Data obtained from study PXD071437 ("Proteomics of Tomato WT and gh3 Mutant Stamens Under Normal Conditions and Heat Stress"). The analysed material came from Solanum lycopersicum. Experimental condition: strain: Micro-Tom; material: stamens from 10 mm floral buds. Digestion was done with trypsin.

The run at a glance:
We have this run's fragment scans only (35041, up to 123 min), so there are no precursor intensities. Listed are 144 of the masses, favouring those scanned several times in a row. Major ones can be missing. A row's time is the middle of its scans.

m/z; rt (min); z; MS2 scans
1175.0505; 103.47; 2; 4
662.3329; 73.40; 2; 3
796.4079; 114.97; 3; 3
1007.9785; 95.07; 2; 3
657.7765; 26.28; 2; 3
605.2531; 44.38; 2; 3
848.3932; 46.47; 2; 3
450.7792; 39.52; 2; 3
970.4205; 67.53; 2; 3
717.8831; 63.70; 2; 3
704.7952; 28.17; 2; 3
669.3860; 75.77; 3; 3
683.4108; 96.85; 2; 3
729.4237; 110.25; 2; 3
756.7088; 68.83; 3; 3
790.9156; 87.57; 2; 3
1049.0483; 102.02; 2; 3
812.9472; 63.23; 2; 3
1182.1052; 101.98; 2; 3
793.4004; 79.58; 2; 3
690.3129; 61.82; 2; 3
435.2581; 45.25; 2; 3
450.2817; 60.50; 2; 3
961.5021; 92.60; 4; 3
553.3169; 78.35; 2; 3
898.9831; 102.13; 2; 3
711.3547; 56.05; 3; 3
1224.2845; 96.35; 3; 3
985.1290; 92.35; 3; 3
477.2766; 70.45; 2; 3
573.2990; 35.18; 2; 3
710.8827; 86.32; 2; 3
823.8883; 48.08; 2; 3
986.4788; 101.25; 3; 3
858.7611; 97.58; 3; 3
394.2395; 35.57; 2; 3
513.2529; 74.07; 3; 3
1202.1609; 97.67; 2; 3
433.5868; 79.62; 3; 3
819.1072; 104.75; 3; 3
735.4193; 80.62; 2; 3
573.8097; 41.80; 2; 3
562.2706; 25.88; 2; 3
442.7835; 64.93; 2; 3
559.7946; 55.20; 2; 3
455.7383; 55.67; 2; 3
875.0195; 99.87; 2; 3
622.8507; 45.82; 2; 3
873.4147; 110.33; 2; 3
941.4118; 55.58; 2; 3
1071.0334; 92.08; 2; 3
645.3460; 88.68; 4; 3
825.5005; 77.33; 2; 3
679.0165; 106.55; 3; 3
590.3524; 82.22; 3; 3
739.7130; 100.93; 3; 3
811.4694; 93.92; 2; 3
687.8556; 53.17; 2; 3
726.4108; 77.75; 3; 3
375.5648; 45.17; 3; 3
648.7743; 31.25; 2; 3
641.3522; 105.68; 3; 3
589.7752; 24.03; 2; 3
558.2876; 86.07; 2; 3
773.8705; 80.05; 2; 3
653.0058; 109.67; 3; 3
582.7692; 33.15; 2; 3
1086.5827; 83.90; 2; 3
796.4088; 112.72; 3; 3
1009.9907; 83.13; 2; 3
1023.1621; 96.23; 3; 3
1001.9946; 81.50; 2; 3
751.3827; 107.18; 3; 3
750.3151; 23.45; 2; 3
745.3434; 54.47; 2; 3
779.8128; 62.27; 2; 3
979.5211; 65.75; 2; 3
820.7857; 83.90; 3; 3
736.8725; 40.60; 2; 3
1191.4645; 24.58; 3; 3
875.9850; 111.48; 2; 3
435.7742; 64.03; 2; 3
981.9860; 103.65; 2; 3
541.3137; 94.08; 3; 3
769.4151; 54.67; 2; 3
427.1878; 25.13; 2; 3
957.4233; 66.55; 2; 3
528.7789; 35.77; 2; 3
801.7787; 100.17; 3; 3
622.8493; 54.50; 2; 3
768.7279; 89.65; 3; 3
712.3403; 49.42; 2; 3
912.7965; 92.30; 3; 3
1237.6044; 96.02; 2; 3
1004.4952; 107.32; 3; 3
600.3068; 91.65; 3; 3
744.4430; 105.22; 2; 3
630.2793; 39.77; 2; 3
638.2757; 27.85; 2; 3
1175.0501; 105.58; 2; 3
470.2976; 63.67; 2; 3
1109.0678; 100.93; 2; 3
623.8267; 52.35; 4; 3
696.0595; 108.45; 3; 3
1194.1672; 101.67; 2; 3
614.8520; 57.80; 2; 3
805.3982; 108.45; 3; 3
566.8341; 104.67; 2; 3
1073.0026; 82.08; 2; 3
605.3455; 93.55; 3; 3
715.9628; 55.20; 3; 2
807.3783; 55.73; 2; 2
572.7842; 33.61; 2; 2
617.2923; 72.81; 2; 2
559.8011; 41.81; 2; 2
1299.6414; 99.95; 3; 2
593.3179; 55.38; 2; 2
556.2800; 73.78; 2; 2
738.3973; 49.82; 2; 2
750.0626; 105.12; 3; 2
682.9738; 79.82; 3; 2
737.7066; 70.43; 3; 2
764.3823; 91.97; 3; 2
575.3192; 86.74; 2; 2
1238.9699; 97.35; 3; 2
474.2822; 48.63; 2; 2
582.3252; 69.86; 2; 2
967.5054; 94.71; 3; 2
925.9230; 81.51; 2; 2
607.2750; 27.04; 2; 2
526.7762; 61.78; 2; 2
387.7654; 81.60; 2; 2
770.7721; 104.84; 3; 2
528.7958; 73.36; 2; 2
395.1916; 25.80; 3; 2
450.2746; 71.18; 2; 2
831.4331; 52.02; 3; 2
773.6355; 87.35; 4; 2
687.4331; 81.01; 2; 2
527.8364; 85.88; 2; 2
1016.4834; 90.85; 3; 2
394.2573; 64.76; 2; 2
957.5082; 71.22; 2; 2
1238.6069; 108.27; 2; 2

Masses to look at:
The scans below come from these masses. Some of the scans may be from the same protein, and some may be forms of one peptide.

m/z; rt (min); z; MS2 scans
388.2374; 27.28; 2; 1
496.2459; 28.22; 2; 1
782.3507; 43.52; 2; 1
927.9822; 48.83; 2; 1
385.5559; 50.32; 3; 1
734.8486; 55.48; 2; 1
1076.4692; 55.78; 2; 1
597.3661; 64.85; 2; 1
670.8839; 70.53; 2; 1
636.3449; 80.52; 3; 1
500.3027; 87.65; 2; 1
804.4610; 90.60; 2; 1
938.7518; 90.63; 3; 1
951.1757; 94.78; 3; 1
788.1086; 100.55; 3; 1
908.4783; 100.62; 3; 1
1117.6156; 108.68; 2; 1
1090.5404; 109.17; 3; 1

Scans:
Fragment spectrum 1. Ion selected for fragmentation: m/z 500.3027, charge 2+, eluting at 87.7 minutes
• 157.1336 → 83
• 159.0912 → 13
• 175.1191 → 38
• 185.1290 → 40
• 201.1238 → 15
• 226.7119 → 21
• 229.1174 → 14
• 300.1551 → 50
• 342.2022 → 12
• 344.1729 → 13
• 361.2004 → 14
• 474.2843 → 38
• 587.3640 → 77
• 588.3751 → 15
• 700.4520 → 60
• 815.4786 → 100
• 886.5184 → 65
Marked peaks: 175.12 = y1 +R; 361.20 = y2 +W; 474.28 = y3 +L; 587.36 = y4 +L; 700.45 = y5 +I; 300.16 = b3 +VAE; 344.17 = y2-NH3; 159.09 = W immonium
Candidate sequences: {"VAEILLWR": "99%"}

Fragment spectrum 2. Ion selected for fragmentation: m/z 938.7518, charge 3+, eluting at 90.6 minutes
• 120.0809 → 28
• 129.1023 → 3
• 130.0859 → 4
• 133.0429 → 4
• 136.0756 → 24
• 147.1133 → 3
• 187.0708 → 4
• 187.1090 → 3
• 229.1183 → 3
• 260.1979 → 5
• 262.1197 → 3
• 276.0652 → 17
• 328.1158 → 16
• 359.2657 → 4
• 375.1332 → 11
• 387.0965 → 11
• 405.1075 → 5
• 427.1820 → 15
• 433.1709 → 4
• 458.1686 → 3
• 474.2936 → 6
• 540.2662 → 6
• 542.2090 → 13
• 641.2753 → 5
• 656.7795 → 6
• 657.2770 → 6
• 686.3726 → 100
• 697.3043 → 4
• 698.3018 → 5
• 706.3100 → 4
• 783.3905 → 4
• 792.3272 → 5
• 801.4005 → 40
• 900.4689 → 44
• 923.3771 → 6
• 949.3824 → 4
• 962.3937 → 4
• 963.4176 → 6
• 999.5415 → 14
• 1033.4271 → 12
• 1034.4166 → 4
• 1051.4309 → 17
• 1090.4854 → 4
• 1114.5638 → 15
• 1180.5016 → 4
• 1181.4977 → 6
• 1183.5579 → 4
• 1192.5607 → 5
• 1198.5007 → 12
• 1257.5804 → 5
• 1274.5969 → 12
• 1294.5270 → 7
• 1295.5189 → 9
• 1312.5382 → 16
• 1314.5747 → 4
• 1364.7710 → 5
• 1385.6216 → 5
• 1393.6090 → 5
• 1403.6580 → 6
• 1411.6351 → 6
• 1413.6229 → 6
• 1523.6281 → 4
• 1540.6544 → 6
Marked peaks: 147.11 = y1 +K; 260.20 = y2 +L; 359.27 = y3 +V; 474.29 = y4 +D; 686.37 = y6 +PD; 801.40 = y7 +D; 900.47 = y8 +V; 999.54 = y9 +V; 1114.56 = y10 +D; 1274.60 = y11 +C[Carbamidomethyl]; 187.07 = b2 +EG; 792.33 = b7; 923.38 = b8 +M; 1051.43 = b10 +GA; 1198.50 = b11 +F; 1312.54 = b12 +N; 656.78 = b12 2+; 706.31 = b13 2+ +V; 1540.65 = b14 +E; 129.10 = y1-H2O; 130.09 = y1-NH3; 783.39 = y7-H2O; 1257.58 = y11-NH3; 1385.62 = y12-H2O; 433.17 = b4-H2O; 962.39 = b9-H2O; 1033.43 = b10-H2O; 1180.50 = b11-H2O; 1294.53 = b12-H2O; 1295.52 = b12-NH3; 1393.61 = b13-H2O; 697.30 = b13-H2O 2+; 1523.63 = b14-NH3; 949.38 = b17-NH3 2+; 229.12 = VE internal; 262.12 = FN internal; 276.07 = C[Carbamidomethyl]D internal; 328.12 = DPD internal; 375.13 = C[Carbamidomethyl]DV internal; 387.10 = EC[Carbamidomethyl]D-H2O internal; 405.11 = EC[Carbamidomethyl]D internal; 427.18 = VDPD internal; 540.27 = PDDVL internal; 120.08 = F immonium; 133.04 = C(cam) immonium; 136.08 = Y immonium; 657.28 = b12 2+ 13C
Candidate sequences: {"EGYTGFHMGAFNVEC[Carbamidomethyl]DVVDPDDVLK": "99%"}

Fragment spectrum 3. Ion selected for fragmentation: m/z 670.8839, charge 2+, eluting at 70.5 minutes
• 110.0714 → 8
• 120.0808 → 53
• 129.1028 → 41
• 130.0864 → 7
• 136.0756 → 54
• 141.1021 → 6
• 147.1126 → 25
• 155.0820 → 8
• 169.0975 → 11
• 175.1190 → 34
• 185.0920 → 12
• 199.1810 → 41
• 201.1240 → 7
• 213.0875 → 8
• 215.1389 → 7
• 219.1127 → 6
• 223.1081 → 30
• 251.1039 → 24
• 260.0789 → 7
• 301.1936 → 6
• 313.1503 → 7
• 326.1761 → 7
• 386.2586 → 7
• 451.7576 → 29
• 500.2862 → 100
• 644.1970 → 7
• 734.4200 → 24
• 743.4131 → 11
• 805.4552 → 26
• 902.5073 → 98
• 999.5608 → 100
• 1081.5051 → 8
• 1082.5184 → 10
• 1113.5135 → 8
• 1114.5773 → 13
Marked peaks: 175.12 = y1 +R; 734.42 = y6; 805.46 = y7 +A; 902.51 = y8 +P; 451.76 = y8 2+; 999.56 = y9 +P; 500.29 = y9 2+; 1114.58 = y10 +D; 199.18 = a2; 141.10 = PA-CO internal; 169.10 = PA internal; 185.09 = DP-CO internal; 213.09 = DP internal; 223.11 = SY-CO internal; 251.10 = SY internal; 136.08 = Y immonium
Candidate sequences: {"ILDPPASYVPIR": "99%"}

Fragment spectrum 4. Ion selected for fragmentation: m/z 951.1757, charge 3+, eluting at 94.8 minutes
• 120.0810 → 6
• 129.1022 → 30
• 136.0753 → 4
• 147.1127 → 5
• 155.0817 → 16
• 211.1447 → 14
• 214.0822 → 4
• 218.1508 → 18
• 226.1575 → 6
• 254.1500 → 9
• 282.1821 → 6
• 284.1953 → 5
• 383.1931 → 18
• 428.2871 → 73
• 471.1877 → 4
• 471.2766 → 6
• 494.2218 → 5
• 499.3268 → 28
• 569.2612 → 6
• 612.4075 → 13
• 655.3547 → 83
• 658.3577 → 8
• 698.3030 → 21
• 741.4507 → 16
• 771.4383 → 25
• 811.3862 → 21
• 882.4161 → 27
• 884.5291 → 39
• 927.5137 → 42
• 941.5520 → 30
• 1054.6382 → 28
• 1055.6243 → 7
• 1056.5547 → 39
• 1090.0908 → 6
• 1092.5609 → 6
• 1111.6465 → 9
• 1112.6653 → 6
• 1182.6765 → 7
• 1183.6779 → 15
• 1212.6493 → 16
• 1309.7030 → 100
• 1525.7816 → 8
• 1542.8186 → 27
Marked peaks: 147.11 = y1 +K; 218.15 = y2 +A; 428.29 = y4 +PL; 499.33 = y5 +A; 612.41 = y6 +I; 741.45 = y7 +E; 927.51 = y9 +GE; 1056.55 = y10 +E; 1212.65 = y12 +GV; 1309.70 = y13 +P; 655.35 = y13 2+; 1525.78 = y15 +SE; 658.36 = b5; 771.44 = b6 +L; 884.53 = b7 +L; 941.55 = b8 +G; 471.28 = b8 2+; 1054.64 = b9 +L; 1111.65 = b10 +G; 1182.68 = b11 +A; 1542.82 = b15; 129.10 = y1-H2O; 155.08 = PG internal; 211.14 = PL internal; 254.15 = PGV internal; 282.18 = IAP internal; 284.20 = LLG internal; 383.19 = EPGV internal; 569.26 = PGVEGE internal
Candidate sequences: {"KWETLLLGLGASGSEPGVEGEEIAPLAK": "99%"}

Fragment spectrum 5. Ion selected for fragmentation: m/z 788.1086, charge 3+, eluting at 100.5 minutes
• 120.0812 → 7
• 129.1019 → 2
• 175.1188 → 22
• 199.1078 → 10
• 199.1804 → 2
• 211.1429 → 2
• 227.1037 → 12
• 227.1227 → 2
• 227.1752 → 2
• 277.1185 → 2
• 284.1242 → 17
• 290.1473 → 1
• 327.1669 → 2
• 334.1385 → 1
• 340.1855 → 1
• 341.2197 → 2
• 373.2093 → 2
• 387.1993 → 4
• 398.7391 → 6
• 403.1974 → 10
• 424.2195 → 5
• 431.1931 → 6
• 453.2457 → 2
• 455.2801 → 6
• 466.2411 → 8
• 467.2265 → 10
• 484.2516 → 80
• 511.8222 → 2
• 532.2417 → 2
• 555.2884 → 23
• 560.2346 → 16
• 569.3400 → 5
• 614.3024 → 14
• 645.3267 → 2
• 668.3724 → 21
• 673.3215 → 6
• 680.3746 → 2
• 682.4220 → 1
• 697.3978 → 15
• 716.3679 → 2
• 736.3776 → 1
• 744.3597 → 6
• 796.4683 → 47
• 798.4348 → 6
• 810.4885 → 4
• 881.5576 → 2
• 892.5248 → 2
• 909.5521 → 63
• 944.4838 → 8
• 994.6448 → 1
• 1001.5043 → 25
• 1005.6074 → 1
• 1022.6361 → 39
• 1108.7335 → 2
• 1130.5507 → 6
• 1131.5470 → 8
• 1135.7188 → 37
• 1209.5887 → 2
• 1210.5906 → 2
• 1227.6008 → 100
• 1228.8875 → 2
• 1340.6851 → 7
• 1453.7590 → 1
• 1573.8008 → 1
Marked peaks: 175.12 = y1 +R; 290.15 = y2 +D; 387.20 = y3 +P; 484.25 = y4 +P; 555.29 = y5 +A; 668.37 = y6 +L; 944.48 = y8 +FE; 1001.50 = y9 +G; 1130.55 = y10 +E; 1227.60 = y11 +P; 614.30 = y11 2+; 1340.69 = y12 +L; 1453.76 = y13 +I; 569.34 = b6; 697.40 = b8 +GA; 796.47 = b9 +V; 398.74 = b9 2+; 909.55 = b10 +L; 455.28 = b10 2+; 1022.64 = b11 +I; 511.82 = b11 2+; 1135.72 = b12 +L; 466.24 = y4-H2O; 467.23 = y4-NH3; 1209.59 = y11-H2O; 453.25 = b5-NH3; 680.37 = b8-NH3; 892.52 = b10-NH3; 1005.61 = b11-NH3; 881.56 = a10; 994.64 = a11; 199.11 = PE-CO internal; 199.18 = LI-CO internal; 211.14 = LP internal; 227.10 = PE internal; 227.18 = LI internal; 277.12 = FE internal; 284.12 = PEG internal; 334.14 = EGF internal; 340.19 = LPE internal; 341.22 = GAVL internal; 431.19 = PEGF internal; 560.23 = PEGFE internal; 673.32 = PEGFEL internal; 120.08 = F immonium; 1131.55 = y10 13C; 1210.59 = y11-H2O 13C
Candidate sequences: {"KGGLNVGAVLILPEGFELAPPDR": "99%"}

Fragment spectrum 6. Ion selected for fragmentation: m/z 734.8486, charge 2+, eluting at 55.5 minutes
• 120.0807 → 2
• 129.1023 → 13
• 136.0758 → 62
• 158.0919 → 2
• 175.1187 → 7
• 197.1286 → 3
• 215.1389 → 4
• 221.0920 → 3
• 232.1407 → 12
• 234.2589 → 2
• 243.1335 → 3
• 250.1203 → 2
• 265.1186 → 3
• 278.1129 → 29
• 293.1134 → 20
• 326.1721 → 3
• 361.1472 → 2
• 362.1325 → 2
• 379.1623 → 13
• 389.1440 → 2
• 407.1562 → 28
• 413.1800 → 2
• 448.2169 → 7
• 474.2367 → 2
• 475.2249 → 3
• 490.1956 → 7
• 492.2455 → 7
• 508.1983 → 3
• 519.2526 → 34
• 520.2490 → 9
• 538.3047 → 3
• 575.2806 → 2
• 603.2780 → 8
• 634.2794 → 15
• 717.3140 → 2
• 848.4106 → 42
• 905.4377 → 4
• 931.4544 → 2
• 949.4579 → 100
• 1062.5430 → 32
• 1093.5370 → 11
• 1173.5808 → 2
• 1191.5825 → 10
Marked peaks: 175.12 = y1 +R; 232.14 = y2 +G; 448.22 = y4 +SE; 519.25 = y5 +A; 634.28 = y6 +D; 848.41 = y8 +IT; 949.46 = y9 +T; 1062.54 = y10 +I; 1191.58 = y11 +E; 278.11 = b3 +GGY; 407.16 = b4 +E; 158.09 = y1-NH3; 717.31 = y7-H2O; 931.45 = y9-H2O; 1173.58 = y11-H2O; 389.14 = b4-H2O; 603.28 = b6-H2O; 250.12 = a3; 379.16 = a4; 197.13 = IT-H2O internal; 215.14 = IT internal; 221.09 = GY internal; 243.13 = EI internal; 265.12 = YE-CO internal; 293.11 = YE internal; 136.08 = Y immonium
Candidate sequences: {"GGYEITITDASEGR": "99%"}

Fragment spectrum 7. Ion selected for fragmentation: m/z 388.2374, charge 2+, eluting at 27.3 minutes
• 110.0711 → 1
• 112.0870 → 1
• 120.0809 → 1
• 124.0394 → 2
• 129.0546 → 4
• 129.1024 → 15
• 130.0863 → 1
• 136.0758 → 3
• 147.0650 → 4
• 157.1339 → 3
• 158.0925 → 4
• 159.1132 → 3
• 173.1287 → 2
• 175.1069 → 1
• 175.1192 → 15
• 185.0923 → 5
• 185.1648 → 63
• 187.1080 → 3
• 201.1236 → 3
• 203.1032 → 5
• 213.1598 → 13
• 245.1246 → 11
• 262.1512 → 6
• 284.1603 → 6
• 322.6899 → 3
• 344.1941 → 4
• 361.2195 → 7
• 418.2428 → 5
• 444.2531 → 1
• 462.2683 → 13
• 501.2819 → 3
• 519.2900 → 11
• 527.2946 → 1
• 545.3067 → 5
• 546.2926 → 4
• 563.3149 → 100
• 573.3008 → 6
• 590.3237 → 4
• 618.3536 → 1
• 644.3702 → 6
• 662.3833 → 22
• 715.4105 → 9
Marked peaks: 175.12 = y1 +R; 262.15 = y2 +S; 361.22 = y3 +V; 462.27 = y4 +T; 563.31 = y5 +T; 662.38 = y6 +V; 213.16 = b2 +IV; 158.09 = y1-NH3; 245.12 = y2-NH3; 344.19 = y3-NH3; 444.25 = y4-H2O; 545.31 = y5-H2O; 546.29 = y5-NH3; 644.37 = y6-H2O; 322.69 = y6-H2O 2+; 185.16 = a2; 159.11 = VS-CO internal; 173.13 = VT-CO internal; 175.11 = TT-CO internal; 185.09 = TT-H2O internal; 187.11 = VS internal; 201.12 = VT internal; 203.10 = TT internal; 112.09 = R-NH3 immonium
Candidate sequences: {"IVTTVSR": "99%"}
Looks chimeric with: LGM[Oxidation]KPVTGVSR, 3+, precursor 387.55. Ions: 418.24 = y4; 519.29 = y5; 618.35 = y6; 715.41 = y7

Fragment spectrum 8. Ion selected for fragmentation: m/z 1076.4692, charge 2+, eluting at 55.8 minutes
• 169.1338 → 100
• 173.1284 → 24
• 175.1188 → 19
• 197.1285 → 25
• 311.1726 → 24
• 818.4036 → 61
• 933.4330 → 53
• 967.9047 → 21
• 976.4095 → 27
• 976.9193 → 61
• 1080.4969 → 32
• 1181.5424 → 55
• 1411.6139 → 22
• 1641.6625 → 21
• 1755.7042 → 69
Marked peaks: 175.12 = y1 +R; 818.40 = y7; 933.43 = y8 +D; 1080.50 = y9 +F; 1181.54 = y10 +T; 1411.61 = y12 +DD; 1641.66 = y14 +DD; 1755.70 = y15 +N; 976.41 = y17 2+ +PV; 967.90 = y17-NH3 2+; 173.13 = a2; 169.13 = PV-CO internal; 197.13 = PV internal; 311.17 = PVN internal; 976.92 = y17 2+ 13C
Candidate sequences: {"SIPVNDDDDTFDTENEVAR": "99%"}

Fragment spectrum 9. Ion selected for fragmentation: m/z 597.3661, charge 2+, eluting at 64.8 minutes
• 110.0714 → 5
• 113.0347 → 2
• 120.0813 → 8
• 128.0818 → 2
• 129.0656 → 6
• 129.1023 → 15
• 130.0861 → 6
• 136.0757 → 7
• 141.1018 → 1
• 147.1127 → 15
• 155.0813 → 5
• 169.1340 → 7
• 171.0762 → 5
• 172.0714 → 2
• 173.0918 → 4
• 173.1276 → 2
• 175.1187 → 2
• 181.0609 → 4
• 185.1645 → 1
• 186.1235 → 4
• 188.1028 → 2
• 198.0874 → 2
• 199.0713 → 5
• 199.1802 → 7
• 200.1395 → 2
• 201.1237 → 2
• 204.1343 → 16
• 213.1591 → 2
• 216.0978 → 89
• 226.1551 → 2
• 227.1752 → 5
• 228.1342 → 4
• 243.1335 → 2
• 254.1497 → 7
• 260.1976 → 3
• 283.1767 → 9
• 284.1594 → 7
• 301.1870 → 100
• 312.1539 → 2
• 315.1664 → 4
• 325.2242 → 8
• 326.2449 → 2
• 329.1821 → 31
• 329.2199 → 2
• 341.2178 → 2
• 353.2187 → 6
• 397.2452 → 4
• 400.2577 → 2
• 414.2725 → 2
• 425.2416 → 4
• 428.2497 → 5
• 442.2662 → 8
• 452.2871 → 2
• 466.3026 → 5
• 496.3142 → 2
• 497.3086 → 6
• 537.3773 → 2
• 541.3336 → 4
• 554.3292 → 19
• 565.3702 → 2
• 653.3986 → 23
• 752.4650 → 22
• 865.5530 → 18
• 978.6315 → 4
Marked peaks: 147.11 = y1 +K; 204.13 = y2 +G; 301.19 = y3 +P; 400.26 = y4 +V; 497.31 = y5 +P; 554.33 = y6 +G; 653.40 = y7 +V; 752.47 = y8 +V; 865.55 = y9 +L; 978.63 = y10 +I; 216.10 = b2 +TN; 329.18 = b3 +I; 442.27 = b4 +L; 541.33 = b5 +V; 129.10 = y1-H2O; 130.09 = y1-NH3; 186.12 = y2-H2O; 283.18 = y3-H2O; 284.16 = y3-NH3; 198.09 = b2-H2O; 199.07 = b2-NH3; 312.15 = b3-NH3; 425.24 = b4-NH3; 188.10 = a2; 414.27 = a4; 155.08 = GP internal; 185.16 = LV-CO internal; 199.18 = IL-CO internal; 200.14 = NI-CO internal; 213.16 = LV internal; 227.18 = IL internal; 228.13 = NI internal; 254.15 = VGP internal; 326.24 = ILV internal; 341.22 = NIL internal; 353.22 = VVGP internal
Candidate sequences: {"TNILVVGPVPGK": "99%"}

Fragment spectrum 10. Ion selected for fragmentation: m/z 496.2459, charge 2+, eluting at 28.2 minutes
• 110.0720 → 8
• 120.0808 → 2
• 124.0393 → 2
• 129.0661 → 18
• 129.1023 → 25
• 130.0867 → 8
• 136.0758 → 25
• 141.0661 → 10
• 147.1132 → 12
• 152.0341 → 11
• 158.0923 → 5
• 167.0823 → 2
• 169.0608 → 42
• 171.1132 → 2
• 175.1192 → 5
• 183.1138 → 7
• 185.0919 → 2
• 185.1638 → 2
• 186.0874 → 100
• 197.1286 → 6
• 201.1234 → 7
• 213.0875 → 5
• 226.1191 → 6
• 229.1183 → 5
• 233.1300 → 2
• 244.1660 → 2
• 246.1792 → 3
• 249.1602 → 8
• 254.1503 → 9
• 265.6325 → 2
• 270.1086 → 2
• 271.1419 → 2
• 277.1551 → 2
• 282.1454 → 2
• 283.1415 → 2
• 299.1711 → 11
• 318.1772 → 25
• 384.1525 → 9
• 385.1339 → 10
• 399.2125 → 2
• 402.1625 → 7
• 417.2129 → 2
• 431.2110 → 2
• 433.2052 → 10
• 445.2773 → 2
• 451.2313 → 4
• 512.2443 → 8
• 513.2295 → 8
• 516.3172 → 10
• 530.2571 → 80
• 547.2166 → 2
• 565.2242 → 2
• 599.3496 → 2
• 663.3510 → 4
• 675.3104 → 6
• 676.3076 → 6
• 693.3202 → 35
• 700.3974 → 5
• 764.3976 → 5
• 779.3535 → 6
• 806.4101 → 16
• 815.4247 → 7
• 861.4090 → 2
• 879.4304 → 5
Marked peaks: 147.11 = y1 +K; 318.18 = y3 +GN; 433.21 = y4 +D; 530.26 = y5 +P; 265.63 = y5 2+; 693.32 = y6 +Y; 806.41 = y7 +I; 186.09 = b2 +GQ; 299.17 = b3 +I; 129.10 = y1-H2O; 130.09 = y1-NH3; 512.24 = y5-H2O; 513.23 = y5-NH3; 675.31 = y6-H2O; 169.06 = b2-NH3; 282.15 = b3-NH3; 158.09 = a2; 185.09 = PD-CO internal; 213.09 = PD internal; 249.16 = IY-CO internal; 270.11 = PDG internal; 277.16 = IY internal; 384.15 = PDGN internal; 136.08 = Y immonium
Candidate sequences: {"GQIYPDGNK": "99%"}

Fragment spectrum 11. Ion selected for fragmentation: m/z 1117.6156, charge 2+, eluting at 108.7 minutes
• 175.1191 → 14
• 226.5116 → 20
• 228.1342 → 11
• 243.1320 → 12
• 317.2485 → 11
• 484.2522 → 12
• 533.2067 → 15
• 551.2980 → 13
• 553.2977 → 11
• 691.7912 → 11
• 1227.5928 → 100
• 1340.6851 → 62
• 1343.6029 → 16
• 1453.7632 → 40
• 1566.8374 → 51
Compared with scan 5, this peptide measures about 128.09 Da lighter. The peaks in common include scan 5's y1, y4, y11, y12 and y13.
Marked peaks: 175.12 = y1 +R; 484.25 = y4 +PPD; 1227.59 = y11; 1340.69 = y12 +L; 1453.76 = y13 +I; 228.13 = b3 +GGL; 1566.84 = b16; 551.30 = b7-H2O; 243.13 = EL internal
Candidate sequences: {"GGLNVGAVLILPEGFELAPPDR": "90%"}

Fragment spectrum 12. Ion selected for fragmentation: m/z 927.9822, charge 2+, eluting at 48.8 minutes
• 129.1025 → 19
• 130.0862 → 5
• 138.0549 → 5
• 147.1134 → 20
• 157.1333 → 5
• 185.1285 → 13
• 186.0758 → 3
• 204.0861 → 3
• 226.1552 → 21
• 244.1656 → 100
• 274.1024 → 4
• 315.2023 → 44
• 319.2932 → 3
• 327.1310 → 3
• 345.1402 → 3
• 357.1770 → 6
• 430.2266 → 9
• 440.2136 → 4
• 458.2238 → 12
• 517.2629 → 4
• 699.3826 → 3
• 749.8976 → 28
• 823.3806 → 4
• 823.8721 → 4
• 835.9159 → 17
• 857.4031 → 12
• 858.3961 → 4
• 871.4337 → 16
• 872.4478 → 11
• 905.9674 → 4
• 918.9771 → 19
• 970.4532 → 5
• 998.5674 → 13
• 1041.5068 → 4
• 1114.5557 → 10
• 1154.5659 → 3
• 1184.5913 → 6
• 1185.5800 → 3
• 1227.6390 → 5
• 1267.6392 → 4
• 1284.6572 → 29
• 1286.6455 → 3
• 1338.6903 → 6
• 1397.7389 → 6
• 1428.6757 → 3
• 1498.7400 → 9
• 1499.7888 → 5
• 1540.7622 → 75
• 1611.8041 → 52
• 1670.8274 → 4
Marked peaks: nothing assigned
Candidate sequences: no peptide assigned

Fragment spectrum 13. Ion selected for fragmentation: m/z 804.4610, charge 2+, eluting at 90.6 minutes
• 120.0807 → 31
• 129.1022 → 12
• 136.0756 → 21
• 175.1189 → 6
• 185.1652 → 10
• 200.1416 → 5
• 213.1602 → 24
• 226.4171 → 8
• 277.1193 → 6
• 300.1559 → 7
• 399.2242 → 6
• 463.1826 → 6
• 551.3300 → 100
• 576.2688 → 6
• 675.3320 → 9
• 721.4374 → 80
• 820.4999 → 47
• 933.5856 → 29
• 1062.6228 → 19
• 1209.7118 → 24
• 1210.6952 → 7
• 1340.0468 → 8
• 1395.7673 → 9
Marked peaks: nothing assigned
Candidate sequences: not identified

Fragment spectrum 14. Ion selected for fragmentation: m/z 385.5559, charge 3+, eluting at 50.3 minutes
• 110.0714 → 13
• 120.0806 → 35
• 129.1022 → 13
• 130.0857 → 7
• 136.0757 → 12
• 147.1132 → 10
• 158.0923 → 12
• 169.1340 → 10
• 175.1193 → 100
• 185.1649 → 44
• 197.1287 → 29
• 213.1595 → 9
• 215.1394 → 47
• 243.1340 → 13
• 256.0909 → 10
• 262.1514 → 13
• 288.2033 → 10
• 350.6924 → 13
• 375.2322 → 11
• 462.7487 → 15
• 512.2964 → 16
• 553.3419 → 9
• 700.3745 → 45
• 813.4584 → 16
Marked peaks: 175.12 = y1 +R; 262.15 = y2 +S; 375.23 = y3 +L; 512.30 = y4 +H; 700.37 = y6 +ST; 350.69 = y6 2+; 813.46 = y7 +L; 213.16 = b2 +VL; 158.09 = y1-NH3; 462.75 = y8-H2O 2+; 185.16 = a2; 215.14 = LE-CO internal; 243.13 = LE internal; 110.07 = H immonium
Candidate sequences: {"VLELSTHLSR": "99%"}

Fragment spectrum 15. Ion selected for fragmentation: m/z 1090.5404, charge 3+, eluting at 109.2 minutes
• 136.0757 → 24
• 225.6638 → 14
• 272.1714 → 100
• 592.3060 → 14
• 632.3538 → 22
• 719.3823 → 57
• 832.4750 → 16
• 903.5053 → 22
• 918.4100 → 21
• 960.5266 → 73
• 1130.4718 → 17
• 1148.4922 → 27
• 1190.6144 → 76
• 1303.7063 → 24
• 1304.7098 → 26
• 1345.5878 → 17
Marked peaks: 272.17 = y2 +PR; 632.35 = y5 +FNV; 719.38 = y6 +S; 832.48 = y7 +L; 903.51 = y8 +A; 960.53 = y9 +G; 1190.61 = y11 +TE; 1303.71 = y12 +L; 1148.49 = b11; 1130.47 = b11-H2O; 918.41 = b18-H2O 2+; 136.08 = Y immonium; 1304.71 = y12 13C
Candidate sequences: {"DSSGEIHAYTSPVSSYATLLTEGALSFNVPR": "90%"}

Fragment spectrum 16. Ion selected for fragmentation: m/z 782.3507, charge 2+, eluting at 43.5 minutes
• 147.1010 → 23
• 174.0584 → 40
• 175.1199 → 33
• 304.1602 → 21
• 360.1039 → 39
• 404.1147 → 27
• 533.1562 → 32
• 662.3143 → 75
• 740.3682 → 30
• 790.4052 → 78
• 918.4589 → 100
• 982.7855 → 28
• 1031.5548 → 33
Marked peaks: 175.12 = y1 +R; 304.16 = y2 +E; 662.31 = y5 +TQE; 790.41 = y6 +K; 918.46 = y7 +Q; 1031.55 = y8 +I; 174.06 = b1 +[Acetyl]-M; 404.11 = b3 +DD; 533.16 = b4 +E; 360.10 = DDE internal
Candidate sequences: {"[Acetyl]-MDDEIQKTQEER": "99%"}

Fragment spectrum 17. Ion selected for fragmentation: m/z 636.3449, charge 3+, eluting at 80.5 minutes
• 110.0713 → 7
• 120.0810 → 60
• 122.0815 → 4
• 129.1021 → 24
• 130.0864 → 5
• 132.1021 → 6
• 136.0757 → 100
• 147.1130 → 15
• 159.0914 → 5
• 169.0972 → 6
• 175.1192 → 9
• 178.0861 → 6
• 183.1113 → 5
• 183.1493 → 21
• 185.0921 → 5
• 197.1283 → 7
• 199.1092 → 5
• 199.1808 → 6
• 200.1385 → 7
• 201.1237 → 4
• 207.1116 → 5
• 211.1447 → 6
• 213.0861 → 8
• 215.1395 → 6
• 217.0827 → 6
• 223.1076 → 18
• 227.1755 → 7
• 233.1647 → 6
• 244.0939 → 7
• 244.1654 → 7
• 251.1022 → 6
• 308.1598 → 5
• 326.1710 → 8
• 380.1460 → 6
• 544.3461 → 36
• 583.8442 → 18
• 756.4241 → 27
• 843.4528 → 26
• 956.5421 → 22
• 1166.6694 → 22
Marked peaks: 147.11 = y1 +K; 544.35 = y5; 756.42 = y7 +PD; 843.45 = y8 +S; 956.54 = y9 +L; 1166.67 = y11 +PI; 583.84 = y11 2+; 251.10 = b2 +YS; 380.15 = b3 +E; 129.10 = y1-H2O; 130.09 = y1-NH3; 223.11 = a2; 169.10 = PA internal; 183.11 = LS-H2O internal; 183.15 = PI-CO internal; 185.09 = SP internal; 197.13 = IT-H2O internal; 199.18 = IL-CO internal; 201.12 = LS internal; 211.14 = PI internal; 213.09 = PD internal; 215.14 = IT internal; 217.08 = SE internal; 227.18 = IL internal; 120.08 = F immonium; 136.08 = Y immonium
Candidate sequences: {"YSEITFPILSPDPATKK": "99%"}

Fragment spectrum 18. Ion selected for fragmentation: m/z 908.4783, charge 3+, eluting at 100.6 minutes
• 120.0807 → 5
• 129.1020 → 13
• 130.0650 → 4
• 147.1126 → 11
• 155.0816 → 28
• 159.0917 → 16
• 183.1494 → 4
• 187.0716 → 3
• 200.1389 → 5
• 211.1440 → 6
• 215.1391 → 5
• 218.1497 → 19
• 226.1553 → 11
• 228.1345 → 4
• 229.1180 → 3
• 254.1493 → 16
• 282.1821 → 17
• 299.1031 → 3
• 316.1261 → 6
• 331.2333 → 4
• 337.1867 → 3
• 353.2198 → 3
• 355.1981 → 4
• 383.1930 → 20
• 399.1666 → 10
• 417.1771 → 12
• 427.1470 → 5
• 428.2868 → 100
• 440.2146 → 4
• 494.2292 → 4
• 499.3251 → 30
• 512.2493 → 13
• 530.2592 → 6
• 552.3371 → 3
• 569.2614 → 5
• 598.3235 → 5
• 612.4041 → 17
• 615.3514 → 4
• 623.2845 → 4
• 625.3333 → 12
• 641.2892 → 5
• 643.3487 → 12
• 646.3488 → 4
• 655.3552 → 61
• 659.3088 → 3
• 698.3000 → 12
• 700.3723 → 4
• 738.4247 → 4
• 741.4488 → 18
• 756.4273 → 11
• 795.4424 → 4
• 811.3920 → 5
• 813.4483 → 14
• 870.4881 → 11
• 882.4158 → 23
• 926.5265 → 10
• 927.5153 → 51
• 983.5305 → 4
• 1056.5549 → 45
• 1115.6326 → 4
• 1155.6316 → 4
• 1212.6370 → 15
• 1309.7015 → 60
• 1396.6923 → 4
Against scan 4, this peptide measures about 128.09 Da lighter. The peaks in common include scan 4's y5, y6, y7, y9, y10, y12, y13 and y13 2+. Shifted by that mass: that scan's b5 to 530.26 (b4 here), b6 to 643.35 (b5 here), b7 to 756.43 (b6 here), b8 to 813.45 (b7 here), b9 to 926.53 (b8 here).
Marked peaks: 147.11 = y1 +K; 218.15 = y2 +A; 331.23 = y3 +L; 428.29 = y4 +P; 499.33 = y5 +A; 612.40 = y6 +I; 741.45 = y7 +E; 870.49 = y8 +E; 927.52 = y9 +G; 1056.55 = y10 +E; 1155.63 = y11 +V; 1212.64 = y12 +G; 1309.70 = y13 +P; 655.36 = y13 2+; 316.13 = b2 +WE; 417.18 = b3 +T; 530.26 = b4 +L; 643.35 = b5 +L; 756.43 = b6 +L; 813.45 = b7 +G; 926.53 = b8 +L; 129.10 = y1-H2O; 200.14 = y2-H2O; 598.32 = y12-NH3 2+; 646.35 = y13-H2O 2+; 399.17 = b3-H2O; 512.25 = b4-H2O; 625.33 = b5-H2O; 738.42 = b6-H2O; 795.44 = b7-H2O; 1396.69 = b14-H2O; 615.35 = a5; 155.08 = PG internal; 183.15 = PL-CO internal; 187.07 = EG internal; 211.14 = PL internal; 215.14 = TL internal; 228.13 = GLG internal; 229.12 = VE internal; 254.15 = PGV internal; 282.18 = IAP internal; 353.22 = APLA internal; 383.19 = EPGV internal; 440.21 = PGVEG internal; 159.09 = W immonium
Candidate sequences: {"WETLLLGLGASGSEPGVEGEEIAPLAK": "99%"}

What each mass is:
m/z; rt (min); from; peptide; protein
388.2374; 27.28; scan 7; IVTTVSR; Starch synthase, chloroplastic/amyloplastic (A0A3Q7IRF5)
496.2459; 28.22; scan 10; GQIYPDGNK; petA
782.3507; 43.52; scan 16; [Acetyl]-MDDEIQKTQEER; Splicing factor 3B subunit 1 domain-containing protein (A0A3Q7IL47)
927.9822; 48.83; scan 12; unlabelled; -
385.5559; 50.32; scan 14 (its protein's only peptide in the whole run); VLELSTHLSR; Uncharacterized protein (A0A3Q7GHS5) (rests on one peptide)
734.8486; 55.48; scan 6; GGYEITITDASEGR; petA
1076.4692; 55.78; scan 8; SIPVNDDDDTFDTENEVAR; Splicing factor 3B subunit 1 domain-containing protein (A0A3Q7IL47)
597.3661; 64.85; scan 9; TNILVVGPVPGK; petA
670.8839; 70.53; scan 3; ILDPPASYVPIR; Splicing factor 3B subunit 1 domain-containing protein (A0A3Q7IL47)
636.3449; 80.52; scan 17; YSEITFPILSPDPATKK; petA
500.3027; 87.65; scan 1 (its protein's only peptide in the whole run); VAEILLWR; HSD3 (rests on one peptide)
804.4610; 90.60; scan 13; unlabelled; -
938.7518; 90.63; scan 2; EGYTGFHMGAFNVEC[Carbamidomethyl]DVVDPDDVLK; Starch synthase, chloroplastic/amyloplastic (A0A3Q7IRF5)
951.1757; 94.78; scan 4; KWETLLLGLGASGSEPGVEGEEIAPLAK; Starch synthase, chloroplastic/amyloplastic (A0A3Q7IRF5)
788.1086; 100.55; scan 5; KGGLNVGAVLILPEGFELAPPDR; petA
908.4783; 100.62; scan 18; WETLLLGLGASGSEPGVEGEEIAPLAK; Starch synthase, chloroplastic/amyloplastic (A0A3Q7IRF5)
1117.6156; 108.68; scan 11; GGLNVGAVLILPEGFELAPPDR; petA
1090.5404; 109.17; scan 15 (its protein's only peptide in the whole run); DSSGEIHAYTSPVSSYATLLTEGALSFNVPR; DOMON domain-containing protein (A0A3Q7HAT5) (rests on one peptide)

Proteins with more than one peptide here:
- Scans 2, 4, 7 and 18: 4 peptides of Starch synthase, chloroplastic/amyloplastic (A0A3Q7IRF5). These scans cover residues 518-549 and 579-606 of its 612 residues.
- Scans 3, 8 and 16: 3 peptides of Splicing factor 3B subunit 1 domain-containing protein (A0A3Q7IL47). These scans cover residues 1-12, 43-61 and 368-379 of its 684 residues.
- Scans 5, 6, 9, 10, 11 and 17: 6 peptides of Cytochrome f (petA, Q2MI87). These scans cover residues 101-123, 145-156, 158-174, 192-200 and 223-236 of its 320 residues.